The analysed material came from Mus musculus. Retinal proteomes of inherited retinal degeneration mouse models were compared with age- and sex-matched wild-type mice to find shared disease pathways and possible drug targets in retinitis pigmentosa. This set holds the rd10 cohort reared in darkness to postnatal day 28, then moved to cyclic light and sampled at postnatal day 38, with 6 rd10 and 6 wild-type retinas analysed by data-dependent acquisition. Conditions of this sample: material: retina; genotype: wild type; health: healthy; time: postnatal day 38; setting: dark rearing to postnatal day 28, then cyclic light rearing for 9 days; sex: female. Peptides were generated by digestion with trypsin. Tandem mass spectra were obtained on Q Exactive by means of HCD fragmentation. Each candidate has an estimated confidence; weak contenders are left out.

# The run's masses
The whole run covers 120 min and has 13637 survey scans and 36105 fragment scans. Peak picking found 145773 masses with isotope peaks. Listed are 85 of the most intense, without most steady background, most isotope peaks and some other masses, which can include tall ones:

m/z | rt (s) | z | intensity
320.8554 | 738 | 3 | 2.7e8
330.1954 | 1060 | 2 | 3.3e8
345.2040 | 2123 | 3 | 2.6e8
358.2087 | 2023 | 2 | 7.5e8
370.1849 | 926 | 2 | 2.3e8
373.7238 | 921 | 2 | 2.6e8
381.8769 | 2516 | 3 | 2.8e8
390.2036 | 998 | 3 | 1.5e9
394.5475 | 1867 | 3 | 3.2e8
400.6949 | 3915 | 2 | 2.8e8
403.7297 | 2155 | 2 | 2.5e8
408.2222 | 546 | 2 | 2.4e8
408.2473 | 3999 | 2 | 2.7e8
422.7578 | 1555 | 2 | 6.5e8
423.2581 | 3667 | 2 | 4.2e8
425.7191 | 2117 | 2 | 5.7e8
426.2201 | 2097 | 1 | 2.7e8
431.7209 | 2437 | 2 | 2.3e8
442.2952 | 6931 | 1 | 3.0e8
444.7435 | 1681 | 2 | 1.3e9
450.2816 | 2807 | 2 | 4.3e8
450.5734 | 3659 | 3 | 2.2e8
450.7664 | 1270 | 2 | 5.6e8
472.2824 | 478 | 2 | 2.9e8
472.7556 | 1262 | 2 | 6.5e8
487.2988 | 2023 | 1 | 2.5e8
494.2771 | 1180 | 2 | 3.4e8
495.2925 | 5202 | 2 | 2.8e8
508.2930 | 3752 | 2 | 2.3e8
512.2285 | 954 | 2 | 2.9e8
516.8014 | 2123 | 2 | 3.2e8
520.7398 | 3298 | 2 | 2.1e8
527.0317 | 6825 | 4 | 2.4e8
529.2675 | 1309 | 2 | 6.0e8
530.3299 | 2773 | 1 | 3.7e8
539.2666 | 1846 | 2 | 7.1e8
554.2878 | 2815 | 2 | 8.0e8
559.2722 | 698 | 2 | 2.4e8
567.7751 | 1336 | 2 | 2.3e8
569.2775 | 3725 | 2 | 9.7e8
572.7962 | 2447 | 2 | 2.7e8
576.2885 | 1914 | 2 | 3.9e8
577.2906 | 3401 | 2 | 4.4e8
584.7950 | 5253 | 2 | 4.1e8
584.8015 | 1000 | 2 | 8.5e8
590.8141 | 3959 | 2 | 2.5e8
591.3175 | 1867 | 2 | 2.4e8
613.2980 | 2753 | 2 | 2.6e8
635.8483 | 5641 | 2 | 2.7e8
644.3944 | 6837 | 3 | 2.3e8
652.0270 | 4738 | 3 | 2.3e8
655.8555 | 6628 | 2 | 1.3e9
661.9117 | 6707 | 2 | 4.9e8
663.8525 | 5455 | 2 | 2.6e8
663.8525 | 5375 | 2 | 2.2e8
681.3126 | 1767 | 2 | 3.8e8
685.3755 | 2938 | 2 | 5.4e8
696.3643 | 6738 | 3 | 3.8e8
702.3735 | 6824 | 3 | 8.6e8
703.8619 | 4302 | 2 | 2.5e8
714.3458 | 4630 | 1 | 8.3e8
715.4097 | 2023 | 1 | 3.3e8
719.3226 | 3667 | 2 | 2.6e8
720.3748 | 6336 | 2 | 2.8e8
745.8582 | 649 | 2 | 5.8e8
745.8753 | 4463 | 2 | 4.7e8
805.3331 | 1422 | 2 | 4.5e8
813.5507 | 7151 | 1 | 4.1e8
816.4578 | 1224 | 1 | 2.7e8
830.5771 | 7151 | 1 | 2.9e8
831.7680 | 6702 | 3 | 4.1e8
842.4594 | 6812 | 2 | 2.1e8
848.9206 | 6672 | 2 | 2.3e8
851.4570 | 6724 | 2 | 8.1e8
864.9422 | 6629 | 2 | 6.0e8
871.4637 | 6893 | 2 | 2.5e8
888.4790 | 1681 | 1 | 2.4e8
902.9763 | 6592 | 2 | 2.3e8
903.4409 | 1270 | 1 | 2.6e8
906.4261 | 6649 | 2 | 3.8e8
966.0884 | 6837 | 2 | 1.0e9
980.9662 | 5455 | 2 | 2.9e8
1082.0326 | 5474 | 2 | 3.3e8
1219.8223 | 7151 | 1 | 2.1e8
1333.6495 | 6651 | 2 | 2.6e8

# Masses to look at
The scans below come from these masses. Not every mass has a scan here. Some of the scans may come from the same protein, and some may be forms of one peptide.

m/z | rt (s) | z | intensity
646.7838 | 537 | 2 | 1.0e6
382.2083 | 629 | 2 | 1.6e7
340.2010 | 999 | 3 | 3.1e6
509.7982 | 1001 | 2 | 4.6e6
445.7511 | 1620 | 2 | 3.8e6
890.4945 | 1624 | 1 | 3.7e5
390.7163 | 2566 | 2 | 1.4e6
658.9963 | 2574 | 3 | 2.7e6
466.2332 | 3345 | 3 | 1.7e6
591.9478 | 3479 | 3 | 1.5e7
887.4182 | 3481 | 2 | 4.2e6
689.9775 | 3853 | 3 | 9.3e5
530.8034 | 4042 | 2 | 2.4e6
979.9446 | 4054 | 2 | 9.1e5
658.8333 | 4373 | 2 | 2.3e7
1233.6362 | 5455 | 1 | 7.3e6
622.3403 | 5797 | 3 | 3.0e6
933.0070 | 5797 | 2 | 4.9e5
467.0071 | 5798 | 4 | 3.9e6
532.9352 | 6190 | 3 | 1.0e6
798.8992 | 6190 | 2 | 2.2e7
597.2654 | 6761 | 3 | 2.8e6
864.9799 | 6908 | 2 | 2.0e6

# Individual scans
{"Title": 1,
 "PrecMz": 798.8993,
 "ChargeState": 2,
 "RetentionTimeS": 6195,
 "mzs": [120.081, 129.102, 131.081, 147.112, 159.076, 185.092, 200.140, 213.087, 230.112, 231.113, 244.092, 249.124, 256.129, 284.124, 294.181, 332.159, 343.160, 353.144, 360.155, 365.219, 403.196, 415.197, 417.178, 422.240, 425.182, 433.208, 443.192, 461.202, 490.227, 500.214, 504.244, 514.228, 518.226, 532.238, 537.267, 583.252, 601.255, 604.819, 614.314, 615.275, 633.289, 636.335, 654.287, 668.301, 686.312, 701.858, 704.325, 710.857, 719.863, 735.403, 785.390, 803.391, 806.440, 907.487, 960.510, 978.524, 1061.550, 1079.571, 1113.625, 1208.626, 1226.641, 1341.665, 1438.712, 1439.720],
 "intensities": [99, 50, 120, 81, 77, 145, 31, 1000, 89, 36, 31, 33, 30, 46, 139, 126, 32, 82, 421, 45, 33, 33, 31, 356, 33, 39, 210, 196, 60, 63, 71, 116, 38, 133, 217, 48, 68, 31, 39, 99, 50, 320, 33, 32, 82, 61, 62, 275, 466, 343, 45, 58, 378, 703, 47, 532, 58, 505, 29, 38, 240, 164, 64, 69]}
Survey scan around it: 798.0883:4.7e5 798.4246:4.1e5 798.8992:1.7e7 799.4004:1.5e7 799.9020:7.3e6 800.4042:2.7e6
Shortlist: {"SAPDFTATAVVDGAFK": "firm"}
From: Peroxiredoxin-2 (Prdx2, Q61171)
Peaks accounted for:
immonium F: 120.081
y1-H2O: 129.102
a2: 131.081
y1: 147.112
b2: 159.076
PD-CO internal: 185.092
PD internal: 213.087
FT-H2O internal: 231.113
DGA internal: 244.092
FT internal: 249.124
b3: 256.129
APD internal: 284.124
y2: 294.181
VDGA internal: 343.160
b4-H2O: 353.144
PDF internal: 360.155
y3: 365.219
y4: 422.240
PDFT internal: 461.202
a5: 490.227
b5-H2O: 500.214
b5: 518.226
PDFTA internal: 532.238
y5: 537.267
b6-H2O: 601.255
y12-H2O^2: 604.819
PDFTAT internal: 633.289
y6: 636.335
y14-H2O^2: 710.857
y14^2: 719.863
y7: 735.403
y8: 806.440
y9: 907.487
y10-H2O: 960.510
y10: 978.524
y11: 1079.571
y12-H2O: 1208.626
y12: 1226.641
y13: 1341.665
y14: 1438.712
y14 isotope: 1439.720

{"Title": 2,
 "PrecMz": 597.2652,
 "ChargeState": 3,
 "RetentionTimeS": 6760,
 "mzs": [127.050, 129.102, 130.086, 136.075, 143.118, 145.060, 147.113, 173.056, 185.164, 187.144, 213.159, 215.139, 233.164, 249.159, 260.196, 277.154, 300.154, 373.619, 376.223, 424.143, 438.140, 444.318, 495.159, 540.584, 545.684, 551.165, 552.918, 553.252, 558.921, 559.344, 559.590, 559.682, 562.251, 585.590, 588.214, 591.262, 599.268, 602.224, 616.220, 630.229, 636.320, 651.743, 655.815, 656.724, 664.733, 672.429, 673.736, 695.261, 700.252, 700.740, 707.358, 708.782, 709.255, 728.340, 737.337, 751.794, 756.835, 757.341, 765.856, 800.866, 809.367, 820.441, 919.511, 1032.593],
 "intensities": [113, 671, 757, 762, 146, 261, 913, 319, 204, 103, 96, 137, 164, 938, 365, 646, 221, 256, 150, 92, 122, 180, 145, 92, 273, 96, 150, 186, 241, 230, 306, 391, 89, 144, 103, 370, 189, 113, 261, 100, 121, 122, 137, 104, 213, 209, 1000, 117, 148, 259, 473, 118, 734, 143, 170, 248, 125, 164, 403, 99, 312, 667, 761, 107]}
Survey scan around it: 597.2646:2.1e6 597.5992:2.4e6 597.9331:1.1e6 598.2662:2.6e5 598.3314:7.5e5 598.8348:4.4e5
Shortlist: {"DGSGYIDENELDALLK and a calcium ion in place of two protons (+37.947 Da), position not fixed by the fragments": "good"}
From: Calretinin (Calb2, Q08331)
Peaks accounted for:
y1-H2O: 129.102
y1-NH3: 130.086
immonium Y: 136.075
a2: 145.060
y1: 147.113
b2: 173.056
y3^2: 187.144
y2: 260.196
LDA internal: 300.154
y4: 444.318
y15^3: 558.921
y5: 559.344
prec-H2O^3: 591.262
y10^2: 599.268
y11^2: 655.815
y6: 672.429
y12-H2O^2: 728.340
y12^2: 737.337
y13-NH3^2: 757.341
y13^2: 765.856
y14^2: 809.367

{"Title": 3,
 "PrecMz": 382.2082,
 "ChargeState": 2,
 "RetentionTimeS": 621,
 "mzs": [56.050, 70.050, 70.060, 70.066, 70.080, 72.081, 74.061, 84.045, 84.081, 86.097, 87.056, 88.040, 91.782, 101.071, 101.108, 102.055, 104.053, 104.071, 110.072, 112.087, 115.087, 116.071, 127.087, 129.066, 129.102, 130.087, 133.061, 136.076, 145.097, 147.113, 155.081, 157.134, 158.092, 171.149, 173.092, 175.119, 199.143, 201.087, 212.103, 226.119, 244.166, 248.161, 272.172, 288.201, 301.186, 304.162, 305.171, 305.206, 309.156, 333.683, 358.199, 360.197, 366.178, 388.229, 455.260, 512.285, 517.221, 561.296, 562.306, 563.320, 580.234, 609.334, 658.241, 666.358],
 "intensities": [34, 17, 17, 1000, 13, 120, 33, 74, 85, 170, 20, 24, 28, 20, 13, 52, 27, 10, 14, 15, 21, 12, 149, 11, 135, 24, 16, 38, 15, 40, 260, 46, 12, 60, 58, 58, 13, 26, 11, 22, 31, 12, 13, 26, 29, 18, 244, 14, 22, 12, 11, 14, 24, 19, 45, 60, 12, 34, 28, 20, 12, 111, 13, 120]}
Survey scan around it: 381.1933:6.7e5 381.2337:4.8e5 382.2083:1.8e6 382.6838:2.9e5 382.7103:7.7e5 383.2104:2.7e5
Shortlist: no reliable match

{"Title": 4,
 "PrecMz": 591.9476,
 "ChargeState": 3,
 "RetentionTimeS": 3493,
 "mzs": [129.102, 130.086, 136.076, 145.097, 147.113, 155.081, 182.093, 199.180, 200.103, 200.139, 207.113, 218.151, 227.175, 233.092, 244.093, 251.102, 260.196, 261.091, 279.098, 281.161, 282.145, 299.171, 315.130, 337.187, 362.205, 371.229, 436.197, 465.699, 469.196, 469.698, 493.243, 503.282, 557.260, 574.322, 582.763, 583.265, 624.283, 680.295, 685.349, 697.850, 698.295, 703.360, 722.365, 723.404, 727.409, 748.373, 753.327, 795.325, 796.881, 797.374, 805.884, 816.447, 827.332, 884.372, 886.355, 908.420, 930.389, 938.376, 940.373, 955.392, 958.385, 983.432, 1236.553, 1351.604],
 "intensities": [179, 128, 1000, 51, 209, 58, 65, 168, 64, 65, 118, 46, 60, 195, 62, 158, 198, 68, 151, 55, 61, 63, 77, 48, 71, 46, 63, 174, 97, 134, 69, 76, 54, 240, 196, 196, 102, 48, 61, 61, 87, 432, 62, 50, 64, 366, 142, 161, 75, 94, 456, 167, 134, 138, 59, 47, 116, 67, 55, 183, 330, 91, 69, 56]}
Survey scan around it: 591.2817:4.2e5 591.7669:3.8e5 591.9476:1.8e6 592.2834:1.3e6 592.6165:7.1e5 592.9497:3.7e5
Shortlist: {"YDTDRSGYIEANELK": "firm"}
From: Calretinin (Calb2, Q08331)
Peaks accounted for:
y1-H2O: 129.102
y1-NH3: 130.086
immonium Y: 136.076
y1: 147.113
NE internal: 244.093
a2: 251.102
y2: 260.196
b2-H2O: 261.091
b2: 279.098
EAN internal: 315.130
y3-H2O: 371.229
y4: 503.282
y5: 574.322
y6-H2O: 685.349
y12^2: 697.850
y6: 703.360
y13^2: 748.373
b7: 795.325
y14-H2O^2: 796.881
y14-NH3^2: 797.374
y14^2: 805.884
y7: 816.447
a8: 930.389
b8-H2O: 940.373
b8: 958.385
Probably co-isolated: ILQEDFTC(cam)R/2 at m/z 591.28, with b2 227.175, y3 436.197, y4 583.265, y5 698.295, y6 827.332, y7 955.392

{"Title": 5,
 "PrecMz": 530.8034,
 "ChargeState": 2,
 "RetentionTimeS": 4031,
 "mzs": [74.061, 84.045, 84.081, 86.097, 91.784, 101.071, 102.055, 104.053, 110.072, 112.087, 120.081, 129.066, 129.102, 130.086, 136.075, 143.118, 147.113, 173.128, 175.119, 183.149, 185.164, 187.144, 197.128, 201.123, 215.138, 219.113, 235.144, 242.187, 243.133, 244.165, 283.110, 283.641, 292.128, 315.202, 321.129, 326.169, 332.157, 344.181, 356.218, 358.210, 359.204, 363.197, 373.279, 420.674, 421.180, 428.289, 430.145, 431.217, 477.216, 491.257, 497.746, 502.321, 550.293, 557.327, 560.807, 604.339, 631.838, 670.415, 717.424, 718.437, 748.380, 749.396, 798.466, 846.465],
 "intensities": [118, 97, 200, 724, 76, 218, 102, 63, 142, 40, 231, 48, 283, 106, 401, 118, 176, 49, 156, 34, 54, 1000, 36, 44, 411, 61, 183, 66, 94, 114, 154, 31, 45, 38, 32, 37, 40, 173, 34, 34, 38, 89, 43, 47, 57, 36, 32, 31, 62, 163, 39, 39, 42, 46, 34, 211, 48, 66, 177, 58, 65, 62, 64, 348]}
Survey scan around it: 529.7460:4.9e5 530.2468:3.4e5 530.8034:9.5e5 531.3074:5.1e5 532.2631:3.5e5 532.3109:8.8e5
Shortlist: {"TLELLQSTR": "firm"}
From: Transcription elongation factor A protein 1 (Tcea1, P10711)
Peaks accounted for:
a1: 74.061
immonium E-H2O: 84.045
immonium L/I: 86.097
immonium Q: 101.071
immonium E: 102.055
immonium R-NH3: 112.087
y1: 175.119
a2: 187.144
b2-H2O: 197.128
b2: 215.138
LE internal: 243.133
b3-H2O: 326.169
b3: 344.181
LEL internal: 356.218
y3: 363.197
y4: 491.257
y5: 604.339
y6: 717.424
y7: 846.465

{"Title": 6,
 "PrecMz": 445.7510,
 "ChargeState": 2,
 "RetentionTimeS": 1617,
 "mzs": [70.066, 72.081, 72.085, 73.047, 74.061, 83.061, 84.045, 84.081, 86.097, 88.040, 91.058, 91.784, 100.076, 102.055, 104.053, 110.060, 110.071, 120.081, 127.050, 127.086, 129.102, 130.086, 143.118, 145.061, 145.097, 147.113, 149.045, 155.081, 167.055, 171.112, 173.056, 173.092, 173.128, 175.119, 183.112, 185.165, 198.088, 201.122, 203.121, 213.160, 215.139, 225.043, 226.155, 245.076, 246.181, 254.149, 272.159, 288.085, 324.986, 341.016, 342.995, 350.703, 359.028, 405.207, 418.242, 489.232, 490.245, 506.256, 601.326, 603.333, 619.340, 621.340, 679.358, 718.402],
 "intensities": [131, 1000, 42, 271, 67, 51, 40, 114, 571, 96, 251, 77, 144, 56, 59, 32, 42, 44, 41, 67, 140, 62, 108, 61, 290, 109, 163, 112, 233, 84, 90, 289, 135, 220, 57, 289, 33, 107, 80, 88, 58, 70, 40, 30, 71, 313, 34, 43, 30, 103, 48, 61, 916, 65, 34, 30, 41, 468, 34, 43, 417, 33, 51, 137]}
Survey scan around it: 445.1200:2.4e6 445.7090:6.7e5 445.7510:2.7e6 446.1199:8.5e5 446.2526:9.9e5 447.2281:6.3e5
Shortlist: {"ATVLTTER": "firm"}
From: Pre-mRNA-processing factor 19 (Prpf19, Q99KP6)
Peaks accounted for:
immonium V: 72.081
immonium T: 74.061
immonium E-H2O: 84.045
immonium L/I: 86.097
immonium E: 102.055
a2: 145.097
b2-H2O: 155.081
b2: 173.092
TV-CO internal: 173.128
y1: 175.119
TV-H2O internal: 183.112
VL-CO internal: 185.165
TV internal: 201.122
VL internal: 213.160
LT internal: 215.139
b3-H2O: 254.149
b3: 272.159
y6-H2O^2: 350.703
y3: 405.207
y4-NH3: 489.232
y4: 506.256
y5-H2O: 601.326
y5: 619.340
y6: 718.402

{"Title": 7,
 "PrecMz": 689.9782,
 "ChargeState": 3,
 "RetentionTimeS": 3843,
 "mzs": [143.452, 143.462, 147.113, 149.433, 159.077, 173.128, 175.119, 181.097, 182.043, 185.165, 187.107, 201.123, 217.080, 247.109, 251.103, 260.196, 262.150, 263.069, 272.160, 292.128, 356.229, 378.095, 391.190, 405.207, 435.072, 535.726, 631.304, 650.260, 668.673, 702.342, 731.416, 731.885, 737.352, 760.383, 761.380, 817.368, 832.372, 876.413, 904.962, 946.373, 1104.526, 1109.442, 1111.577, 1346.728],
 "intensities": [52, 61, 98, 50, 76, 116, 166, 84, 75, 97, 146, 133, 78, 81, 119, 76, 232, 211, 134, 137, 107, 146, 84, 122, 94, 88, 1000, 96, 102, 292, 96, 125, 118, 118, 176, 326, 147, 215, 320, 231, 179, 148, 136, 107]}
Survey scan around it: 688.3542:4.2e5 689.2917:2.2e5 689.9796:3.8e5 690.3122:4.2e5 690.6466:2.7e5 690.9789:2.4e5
Shortlist: {"KVQEEFDIDM(ox)DAPETER": "firm"}
From: Calmodulin regulator protein PCP4 (Pcp4, P63054)
Peaks accounted for:
y1: 175.119
DM(ox) internal: 263.069
b3: 356.229
DM(ox)D internal: 378.095
y3: 405.207
y5: 631.304
y6: 702.342
b6: 761.380
y7: 817.368
b14^2: 832.372
b7: 876.413
b9: 1104.526

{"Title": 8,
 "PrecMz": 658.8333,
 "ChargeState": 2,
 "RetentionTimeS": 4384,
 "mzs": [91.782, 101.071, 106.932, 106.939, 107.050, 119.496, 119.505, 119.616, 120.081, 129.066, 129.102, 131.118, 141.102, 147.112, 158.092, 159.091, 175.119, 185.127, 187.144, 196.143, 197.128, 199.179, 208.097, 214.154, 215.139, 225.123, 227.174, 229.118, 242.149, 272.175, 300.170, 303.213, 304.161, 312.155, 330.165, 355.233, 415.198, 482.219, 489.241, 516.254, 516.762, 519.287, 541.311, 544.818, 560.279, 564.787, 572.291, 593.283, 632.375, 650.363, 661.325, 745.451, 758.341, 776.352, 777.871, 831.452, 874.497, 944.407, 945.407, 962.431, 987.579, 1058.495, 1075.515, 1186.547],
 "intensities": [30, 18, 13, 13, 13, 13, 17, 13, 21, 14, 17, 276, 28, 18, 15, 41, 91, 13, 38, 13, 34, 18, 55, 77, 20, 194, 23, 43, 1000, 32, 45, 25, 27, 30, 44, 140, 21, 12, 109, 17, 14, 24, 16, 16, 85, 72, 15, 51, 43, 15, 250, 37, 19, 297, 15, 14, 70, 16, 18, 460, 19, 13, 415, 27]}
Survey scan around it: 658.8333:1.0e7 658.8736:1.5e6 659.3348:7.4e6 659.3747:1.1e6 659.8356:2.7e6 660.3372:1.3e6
Shortlist: {"LQIWDTAGQER": "tentative", "LQLWDTAGQER": "tentative"}
From: Ras-related protein Rab-1A (Rab1a, P62821) (or a close relative)
Peaks accounted for, taking the likeliest candidate:
immonium Q: 101.071
AG internal: 129.066
y1-NH3: 158.092
immonium W: 159.091
y1: 175.119
a2: 214.154
b2-NH3: 225.123
b2: 242.149
IW-CO internal: 272.175
IW internal: 300.170
y2: 304.161
b3: 355.233
IWD internal: 415.198
y4: 489.241
b4: 541.311
y5: 560.279
y10-H2O^2: 593.283
y6: 661.325
y7-H2O: 758.341
y7: 776.352
y8-NH3: 945.407
y8: 962.431
y9-NH3: 1058.495
y9: 1075.515
y10-NH3: 1186.547

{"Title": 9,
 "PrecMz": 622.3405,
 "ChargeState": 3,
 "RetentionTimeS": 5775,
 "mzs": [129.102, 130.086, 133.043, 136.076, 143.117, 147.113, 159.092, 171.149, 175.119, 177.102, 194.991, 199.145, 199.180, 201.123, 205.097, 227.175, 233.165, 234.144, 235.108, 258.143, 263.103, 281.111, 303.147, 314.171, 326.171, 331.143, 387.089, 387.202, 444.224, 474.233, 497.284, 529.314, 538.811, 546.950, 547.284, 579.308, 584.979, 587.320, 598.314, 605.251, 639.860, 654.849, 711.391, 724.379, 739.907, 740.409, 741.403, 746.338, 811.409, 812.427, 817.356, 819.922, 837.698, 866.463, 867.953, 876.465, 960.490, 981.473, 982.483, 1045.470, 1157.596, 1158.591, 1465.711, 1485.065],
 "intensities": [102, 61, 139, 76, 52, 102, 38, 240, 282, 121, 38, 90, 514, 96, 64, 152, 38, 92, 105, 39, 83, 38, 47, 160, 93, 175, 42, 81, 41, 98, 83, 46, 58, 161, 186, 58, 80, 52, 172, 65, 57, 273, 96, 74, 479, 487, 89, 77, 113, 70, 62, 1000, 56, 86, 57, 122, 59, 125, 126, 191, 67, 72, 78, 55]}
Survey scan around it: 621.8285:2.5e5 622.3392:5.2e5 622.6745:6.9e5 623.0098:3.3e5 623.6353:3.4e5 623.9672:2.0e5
Shortlist: {"LLC(cam)GLLSDRLHISPDR": "firm"}
From: Macrophage migration inhibitory factor (Mif, P34884)
Peaks accounted for:
immonium C(cam): 133.043
y1: 175.119
a2: 199.180
LS internal: 201.123
b2: 227.175
LC(cam)G internal: 331.143
b3: 387.202
b4: 444.224
y4: 474.233
y8^2: 497.284
y14^3: 546.950
y14^3 isotope: 547.284
y5: 587.320
y10^2: 598.314
b11^2: 639.860
y11^2: 654.849
y12^2: 711.391
y6: 724.379
b13^2: 739.907
b13^2 isotope: 740.409
y14-NH3^2: 811.409
y14^2: 819.922
y15-NH3^2: 867.953
y15^2: 876.465

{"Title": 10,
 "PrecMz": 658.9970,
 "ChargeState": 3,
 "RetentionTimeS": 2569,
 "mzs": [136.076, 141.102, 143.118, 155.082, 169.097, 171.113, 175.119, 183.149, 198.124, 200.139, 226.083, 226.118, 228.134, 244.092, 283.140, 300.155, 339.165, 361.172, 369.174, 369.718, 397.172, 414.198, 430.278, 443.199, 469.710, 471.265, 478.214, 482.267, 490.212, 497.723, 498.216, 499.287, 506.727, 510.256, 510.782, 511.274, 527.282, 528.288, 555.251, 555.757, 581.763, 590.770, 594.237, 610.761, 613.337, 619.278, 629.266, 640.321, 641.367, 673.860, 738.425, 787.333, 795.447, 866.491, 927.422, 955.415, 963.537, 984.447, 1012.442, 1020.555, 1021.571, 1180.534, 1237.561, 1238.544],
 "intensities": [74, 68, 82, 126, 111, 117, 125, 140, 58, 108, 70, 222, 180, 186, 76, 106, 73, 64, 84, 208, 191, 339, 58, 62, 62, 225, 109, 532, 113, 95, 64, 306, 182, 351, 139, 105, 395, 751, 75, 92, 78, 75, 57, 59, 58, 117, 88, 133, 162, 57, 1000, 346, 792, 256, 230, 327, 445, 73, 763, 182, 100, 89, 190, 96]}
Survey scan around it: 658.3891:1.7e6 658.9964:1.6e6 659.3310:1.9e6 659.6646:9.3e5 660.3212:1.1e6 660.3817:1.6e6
Shortlist: {"NGDRGETGPAGPAGPIGPAGAR": "firm"}
From: Collagen alpha-1(I) chain (Col1a1, P11087)
Peaks accounted for:
PA-CO internal: 141.102
IG-CO internal: 143.118
GP internal: 155.082
PA internal: 169.097
IG internal: 171.113
y1: 175.119
GPA internal: 226.118
GPAG internal: 283.140
y8^2: 369.718
b4: 443.199
y5: 471.265
b10^2: 478.214
y11^2: 482.267
b11-H2O^2: 497.723
b11-NH3^2: 498.216
b11^2: 506.727
y12^2: 510.782
y6: 528.288
b12^2: 555.251
b12^2 isotope: 555.757
b13-H2O^2: 581.763
b13^2: 590.770
b14-NH3^2: 610.761
b14^2: 619.278
b6: 629.266
y7: 641.367
y16^2: 673.860
y8: 738.425
b8: 787.333
y9: 795.447
y10: 866.491
a10: 927.422
b10: 955.415
y11: 963.537
a11: 984.447
b11: 1012.442
y12: 1020.555
b13: 1180.534
b14: 1237.561

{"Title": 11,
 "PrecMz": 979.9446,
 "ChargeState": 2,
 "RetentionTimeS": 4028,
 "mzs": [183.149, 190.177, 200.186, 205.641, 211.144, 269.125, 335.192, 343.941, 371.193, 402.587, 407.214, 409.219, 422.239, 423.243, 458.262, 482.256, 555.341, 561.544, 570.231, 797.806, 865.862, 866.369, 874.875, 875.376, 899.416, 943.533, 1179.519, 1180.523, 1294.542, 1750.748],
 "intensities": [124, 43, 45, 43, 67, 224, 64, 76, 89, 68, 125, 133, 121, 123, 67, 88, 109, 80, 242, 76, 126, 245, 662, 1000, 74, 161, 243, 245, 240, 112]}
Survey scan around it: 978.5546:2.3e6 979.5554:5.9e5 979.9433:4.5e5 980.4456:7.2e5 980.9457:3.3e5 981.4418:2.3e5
Shortlist: none found

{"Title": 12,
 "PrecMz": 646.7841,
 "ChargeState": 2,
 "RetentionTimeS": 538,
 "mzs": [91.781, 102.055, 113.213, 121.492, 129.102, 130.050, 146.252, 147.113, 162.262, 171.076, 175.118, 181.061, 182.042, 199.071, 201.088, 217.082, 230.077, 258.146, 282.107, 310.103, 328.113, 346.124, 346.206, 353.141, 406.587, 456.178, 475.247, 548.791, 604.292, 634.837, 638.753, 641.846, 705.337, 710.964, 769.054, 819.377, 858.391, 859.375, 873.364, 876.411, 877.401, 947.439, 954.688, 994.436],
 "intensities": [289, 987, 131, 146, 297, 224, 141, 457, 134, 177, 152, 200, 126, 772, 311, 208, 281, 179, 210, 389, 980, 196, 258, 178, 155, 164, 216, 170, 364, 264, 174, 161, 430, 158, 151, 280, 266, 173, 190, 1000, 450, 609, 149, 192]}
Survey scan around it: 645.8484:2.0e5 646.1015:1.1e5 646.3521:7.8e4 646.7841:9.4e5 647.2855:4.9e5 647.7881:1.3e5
Shortlist: {"ESEAGNTEEAQK": "firm"}
From: Protein FAM114A2 (Fam114a2, Q8VE88)
Peaks accounted for:
a1: 102.055
y1-H2O: 129.102
y1: 147.113
b2-H2O: 199.071
EA internal: 201.088
b2: 217.082
y2-NH3: 258.146
b3-H2O: 328.113
b3: 346.124
y3: 346.206
b5-H2O: 456.178
y4: 475.247
y5: 604.292
y6: 705.337
y7: 819.377
y8-H2O: 858.391
y8-NH3: 859.375
y8: 876.411
y9: 947.439

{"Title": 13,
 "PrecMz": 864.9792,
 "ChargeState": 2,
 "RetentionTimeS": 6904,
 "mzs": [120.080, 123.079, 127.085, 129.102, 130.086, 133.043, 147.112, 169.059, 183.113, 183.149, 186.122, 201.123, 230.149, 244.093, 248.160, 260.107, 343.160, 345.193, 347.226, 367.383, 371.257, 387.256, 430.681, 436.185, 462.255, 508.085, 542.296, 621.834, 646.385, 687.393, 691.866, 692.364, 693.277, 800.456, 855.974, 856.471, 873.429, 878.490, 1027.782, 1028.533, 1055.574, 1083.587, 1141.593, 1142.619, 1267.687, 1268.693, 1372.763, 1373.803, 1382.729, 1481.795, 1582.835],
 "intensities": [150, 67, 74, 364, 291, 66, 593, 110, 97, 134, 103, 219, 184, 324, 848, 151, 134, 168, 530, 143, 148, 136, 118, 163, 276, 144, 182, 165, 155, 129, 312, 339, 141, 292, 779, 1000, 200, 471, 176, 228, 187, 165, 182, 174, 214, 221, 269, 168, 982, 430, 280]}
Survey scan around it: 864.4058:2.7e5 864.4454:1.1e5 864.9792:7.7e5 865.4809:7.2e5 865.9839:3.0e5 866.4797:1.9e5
Shortlist: no reliable match

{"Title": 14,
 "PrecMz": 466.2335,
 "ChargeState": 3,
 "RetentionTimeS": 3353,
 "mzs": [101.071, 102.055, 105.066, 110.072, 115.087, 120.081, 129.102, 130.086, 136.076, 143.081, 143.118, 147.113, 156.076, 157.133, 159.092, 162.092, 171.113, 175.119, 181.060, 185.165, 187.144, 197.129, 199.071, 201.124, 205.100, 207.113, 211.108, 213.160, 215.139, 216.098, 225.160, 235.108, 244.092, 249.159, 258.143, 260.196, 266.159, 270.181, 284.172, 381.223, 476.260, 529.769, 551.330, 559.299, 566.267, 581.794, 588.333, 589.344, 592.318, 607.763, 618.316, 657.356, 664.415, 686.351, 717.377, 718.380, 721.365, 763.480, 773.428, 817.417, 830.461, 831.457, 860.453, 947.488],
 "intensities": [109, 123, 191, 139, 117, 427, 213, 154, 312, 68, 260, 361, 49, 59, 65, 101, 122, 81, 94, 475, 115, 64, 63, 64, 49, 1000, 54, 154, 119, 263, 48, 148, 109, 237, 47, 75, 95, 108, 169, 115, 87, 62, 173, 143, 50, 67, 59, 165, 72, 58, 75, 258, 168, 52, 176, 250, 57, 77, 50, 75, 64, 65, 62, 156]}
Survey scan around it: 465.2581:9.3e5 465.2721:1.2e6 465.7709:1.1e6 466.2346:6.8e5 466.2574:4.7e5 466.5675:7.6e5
Shortlist: {"SFSQSSTLFQHK": "firm"}
From: Zinc finger protein 22 (Znf22, Q9ERU3)
Peaks accounted for:
immonium Q: 101.071
immonium H: 110.072
immonium F: 120.081
y1-H2O: 129.102
y1-NH3: 130.086
y1: 147.113
a2: 207.113
b2: 235.108
y2-H2O: 266.159
y2: 284.172
y9-NH3^2: 529.769
y4: 559.299
y10^2: 581.794
y6: 773.428
y7: 860.453
y8: 947.488

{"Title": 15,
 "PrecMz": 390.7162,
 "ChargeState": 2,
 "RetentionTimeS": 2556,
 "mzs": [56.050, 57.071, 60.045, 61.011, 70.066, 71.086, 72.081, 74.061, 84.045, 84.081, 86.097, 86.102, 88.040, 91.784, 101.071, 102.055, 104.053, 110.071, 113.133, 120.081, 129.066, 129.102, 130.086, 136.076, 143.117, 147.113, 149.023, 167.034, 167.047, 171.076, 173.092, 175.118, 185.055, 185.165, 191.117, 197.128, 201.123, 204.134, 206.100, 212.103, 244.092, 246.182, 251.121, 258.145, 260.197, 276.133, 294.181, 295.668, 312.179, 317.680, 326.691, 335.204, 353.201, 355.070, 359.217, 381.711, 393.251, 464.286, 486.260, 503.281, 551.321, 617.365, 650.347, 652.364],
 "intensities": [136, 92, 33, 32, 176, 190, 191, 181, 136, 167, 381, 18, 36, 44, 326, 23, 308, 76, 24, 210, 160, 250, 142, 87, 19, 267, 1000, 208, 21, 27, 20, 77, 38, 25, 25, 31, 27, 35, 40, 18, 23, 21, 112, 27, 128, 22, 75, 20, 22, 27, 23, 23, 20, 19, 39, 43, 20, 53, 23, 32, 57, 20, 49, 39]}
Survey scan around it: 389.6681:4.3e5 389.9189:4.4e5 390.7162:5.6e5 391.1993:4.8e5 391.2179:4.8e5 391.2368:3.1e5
Shortlist: {"GATSGLFK": "firm"}
From: Zinc finger protein 22 (Znf22, Q9ERU3)
Peaks accounted for:
immonium S: 60.045
immonium T: 74.061
immonium K-NH3: 84.081
immonium L/I: 86.097
a2: 101.071
immonium F: 120.081
b2: 129.066
y1-H2O: 129.102
y1-NH3: 130.086
y1: 147.113
b3-H2O: 212.103
SGL internal: 258.145
y2: 294.181
y6-H2O^2: 317.680
y6^2: 326.691
y7-H2O^2: 353.201
prec-H2O^2: 381.711
y4: 464.286
y5: 551.321
y6: 652.364

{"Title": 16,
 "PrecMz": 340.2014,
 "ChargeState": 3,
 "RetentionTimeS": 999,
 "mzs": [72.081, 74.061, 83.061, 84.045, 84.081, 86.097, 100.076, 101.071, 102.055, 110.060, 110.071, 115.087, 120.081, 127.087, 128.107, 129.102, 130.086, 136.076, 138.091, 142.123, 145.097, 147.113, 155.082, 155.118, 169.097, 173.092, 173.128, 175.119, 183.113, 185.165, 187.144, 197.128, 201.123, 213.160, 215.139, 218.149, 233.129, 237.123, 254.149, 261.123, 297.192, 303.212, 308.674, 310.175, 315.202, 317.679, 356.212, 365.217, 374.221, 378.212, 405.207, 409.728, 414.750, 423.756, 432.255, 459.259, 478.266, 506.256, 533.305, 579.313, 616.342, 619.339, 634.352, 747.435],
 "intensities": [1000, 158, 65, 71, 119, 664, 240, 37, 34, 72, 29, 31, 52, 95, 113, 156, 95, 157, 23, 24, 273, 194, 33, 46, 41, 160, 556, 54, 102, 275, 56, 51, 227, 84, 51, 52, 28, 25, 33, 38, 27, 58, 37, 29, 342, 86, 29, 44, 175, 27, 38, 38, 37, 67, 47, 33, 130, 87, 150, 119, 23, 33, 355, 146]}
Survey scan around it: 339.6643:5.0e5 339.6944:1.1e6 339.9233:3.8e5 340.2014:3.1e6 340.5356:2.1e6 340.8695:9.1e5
Relative to scan 6, the neutral mass is about 128.09 Da heavier. The peaks in common include that scan's b2. Shifted by that mass: that scan's y1 to 303.212 (y2 here), y3 to 533.305 (y4 here), y4 to 634.352 (y5 here), y5 to 747.435 (y6 here).
Shortlist: {"ATVLTTERK": "firm"}
From: Pre-mRNA-processing factor 19 (Prpf19, Q99KP6)
Peaks accounted for:
immonium V: 72.081
y1^2: 74.061
immonium E-H2O: 84.045
immonium K-NH3: 84.081
immonium L/I: 86.097
immonium E: 102.055
y1-H2O: 129.102
y1-NH3: 130.086
a2: 145.097
y1: 147.113
b2-H2O: 155.082
b2: 173.092
TV-CO internal: 173.128
TV-H2O internal: 183.113
VL-CO internal: 185.165
LT-CO internal: 187.144
LT-H2O internal: 197.128
TV internal: 201.123
VL internal: 213.160
LT internal: 215.139
b3-H2O: 254.149
y2: 303.212
y5-H2O^2: 308.674
y5^2: 317.679
y6-H2O^2: 365.217
y6^2: 374.221
y7-H2O^2: 414.750
y7^2: 423.756
y3: 432.255
y4: 533.305
y5-H2O: 616.342
y5: 634.352
y6: 747.435

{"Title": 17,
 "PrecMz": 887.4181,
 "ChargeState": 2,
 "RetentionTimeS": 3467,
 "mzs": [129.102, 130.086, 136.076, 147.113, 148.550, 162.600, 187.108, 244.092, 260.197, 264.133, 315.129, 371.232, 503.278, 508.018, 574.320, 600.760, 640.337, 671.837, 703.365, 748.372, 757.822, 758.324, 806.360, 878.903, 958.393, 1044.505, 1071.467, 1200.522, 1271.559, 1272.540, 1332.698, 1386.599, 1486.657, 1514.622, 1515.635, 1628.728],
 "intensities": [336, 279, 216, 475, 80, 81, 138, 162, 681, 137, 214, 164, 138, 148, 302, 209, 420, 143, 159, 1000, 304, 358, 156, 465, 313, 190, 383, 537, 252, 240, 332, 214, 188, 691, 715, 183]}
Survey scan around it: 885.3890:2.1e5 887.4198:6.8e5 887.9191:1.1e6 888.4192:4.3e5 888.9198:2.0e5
The same neutral mass as scan 4, in a different charge state and at about the same time. The peaks in common include that scan's b8, y1, y2, y4, y5, y6 and y13^2.
Shortlist: {"YDTDRSGYIEANELK": "firm"}
From: Calretinin (Calb2, Q08331)
Peaks accounted for:
y1-H2O: 129.102
y1-NH3: 130.086
immonium Y: 136.076
y1: 147.113
NE internal: 244.092
y2: 260.197
EAN internal: 315.129
y3-H2O: 371.232
y4: 503.278
y5: 574.320
b10^2: 600.760
y11^2: 640.337
y6: 703.365
y13^2: 748.372
b13^2: 757.822
b13^2 isotope: 758.324
prec-NH3^2: 878.903
b8: 958.393
b9: 1071.467
b10: 1200.522
b11: 1271.559
b13: 1514.622
b13 isotope: 1515.635

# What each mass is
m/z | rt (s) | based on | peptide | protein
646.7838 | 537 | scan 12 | ESEAGNTEEAQK | Fam114a2
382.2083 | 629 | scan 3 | unassigned | -
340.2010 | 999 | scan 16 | ATVLTTERK | Prpf19
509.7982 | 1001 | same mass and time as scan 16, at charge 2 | ATVLTTERK | Prpf19
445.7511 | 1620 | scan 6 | ATVLTTER | Prpf19
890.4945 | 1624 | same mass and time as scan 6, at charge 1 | ATVLTTER | Prpf19
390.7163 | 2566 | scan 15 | GATSGLFK | Znf22
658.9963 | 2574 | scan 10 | NGDRGETGPAGPAGPIGPAGAR | Col1a1
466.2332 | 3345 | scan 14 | SFSQSSTLFQHK | Znf22
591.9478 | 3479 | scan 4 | YDTDRSGYIEANELK | Calb2
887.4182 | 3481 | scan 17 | YDTDRSGYIEANELK | Calb2
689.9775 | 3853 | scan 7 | KVQEEFDIDM(ox)DAPETER | Pcp4
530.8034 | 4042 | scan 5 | TLELLQSTR | Tcea1
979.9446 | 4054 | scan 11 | unassigned | -
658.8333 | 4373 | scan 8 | LQIWDTAGQER (I or L uncertain) | Rab1a (or a close relative)
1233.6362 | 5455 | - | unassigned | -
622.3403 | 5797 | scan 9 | LLC(cam)GLLSDRLHISPDR | Mif
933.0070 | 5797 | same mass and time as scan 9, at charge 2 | LLC(cam)GLLSDRLHISPDR | Mif
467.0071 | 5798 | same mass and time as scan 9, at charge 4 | LLC(cam)GLLSDRLHISPDR | Mif
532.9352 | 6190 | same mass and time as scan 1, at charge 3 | SAPDFTATAVVDGAFK | Prdx2
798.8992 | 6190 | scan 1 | SAPDFTATAVVDGAFK | Prdx2
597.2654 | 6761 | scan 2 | DGSGYIDENELDALLK with a calcium ion in place of two protons (+37.947 Da) (unlocalised) | Calb2
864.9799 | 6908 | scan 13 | unassigned | -

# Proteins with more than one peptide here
- Scans 2, 4 and 17: 2 peptides of Calretinin (Calb2, Q08331). These scans cover residues 119-133 and 210-225 of its 271 residues.
- Scans 6 and 16: 2 peptides of Pre-mRNA-processing factor 19 (Prpf19, Q99KP6). These scans cover residues 180-188 of its 504 residues.
- Scans 14 and 15: 2 peptides of Zinc finger protein 22 (Znf22, Q9ERU3). These scans cover residues 63-74 and 227-234 of its 237 residues.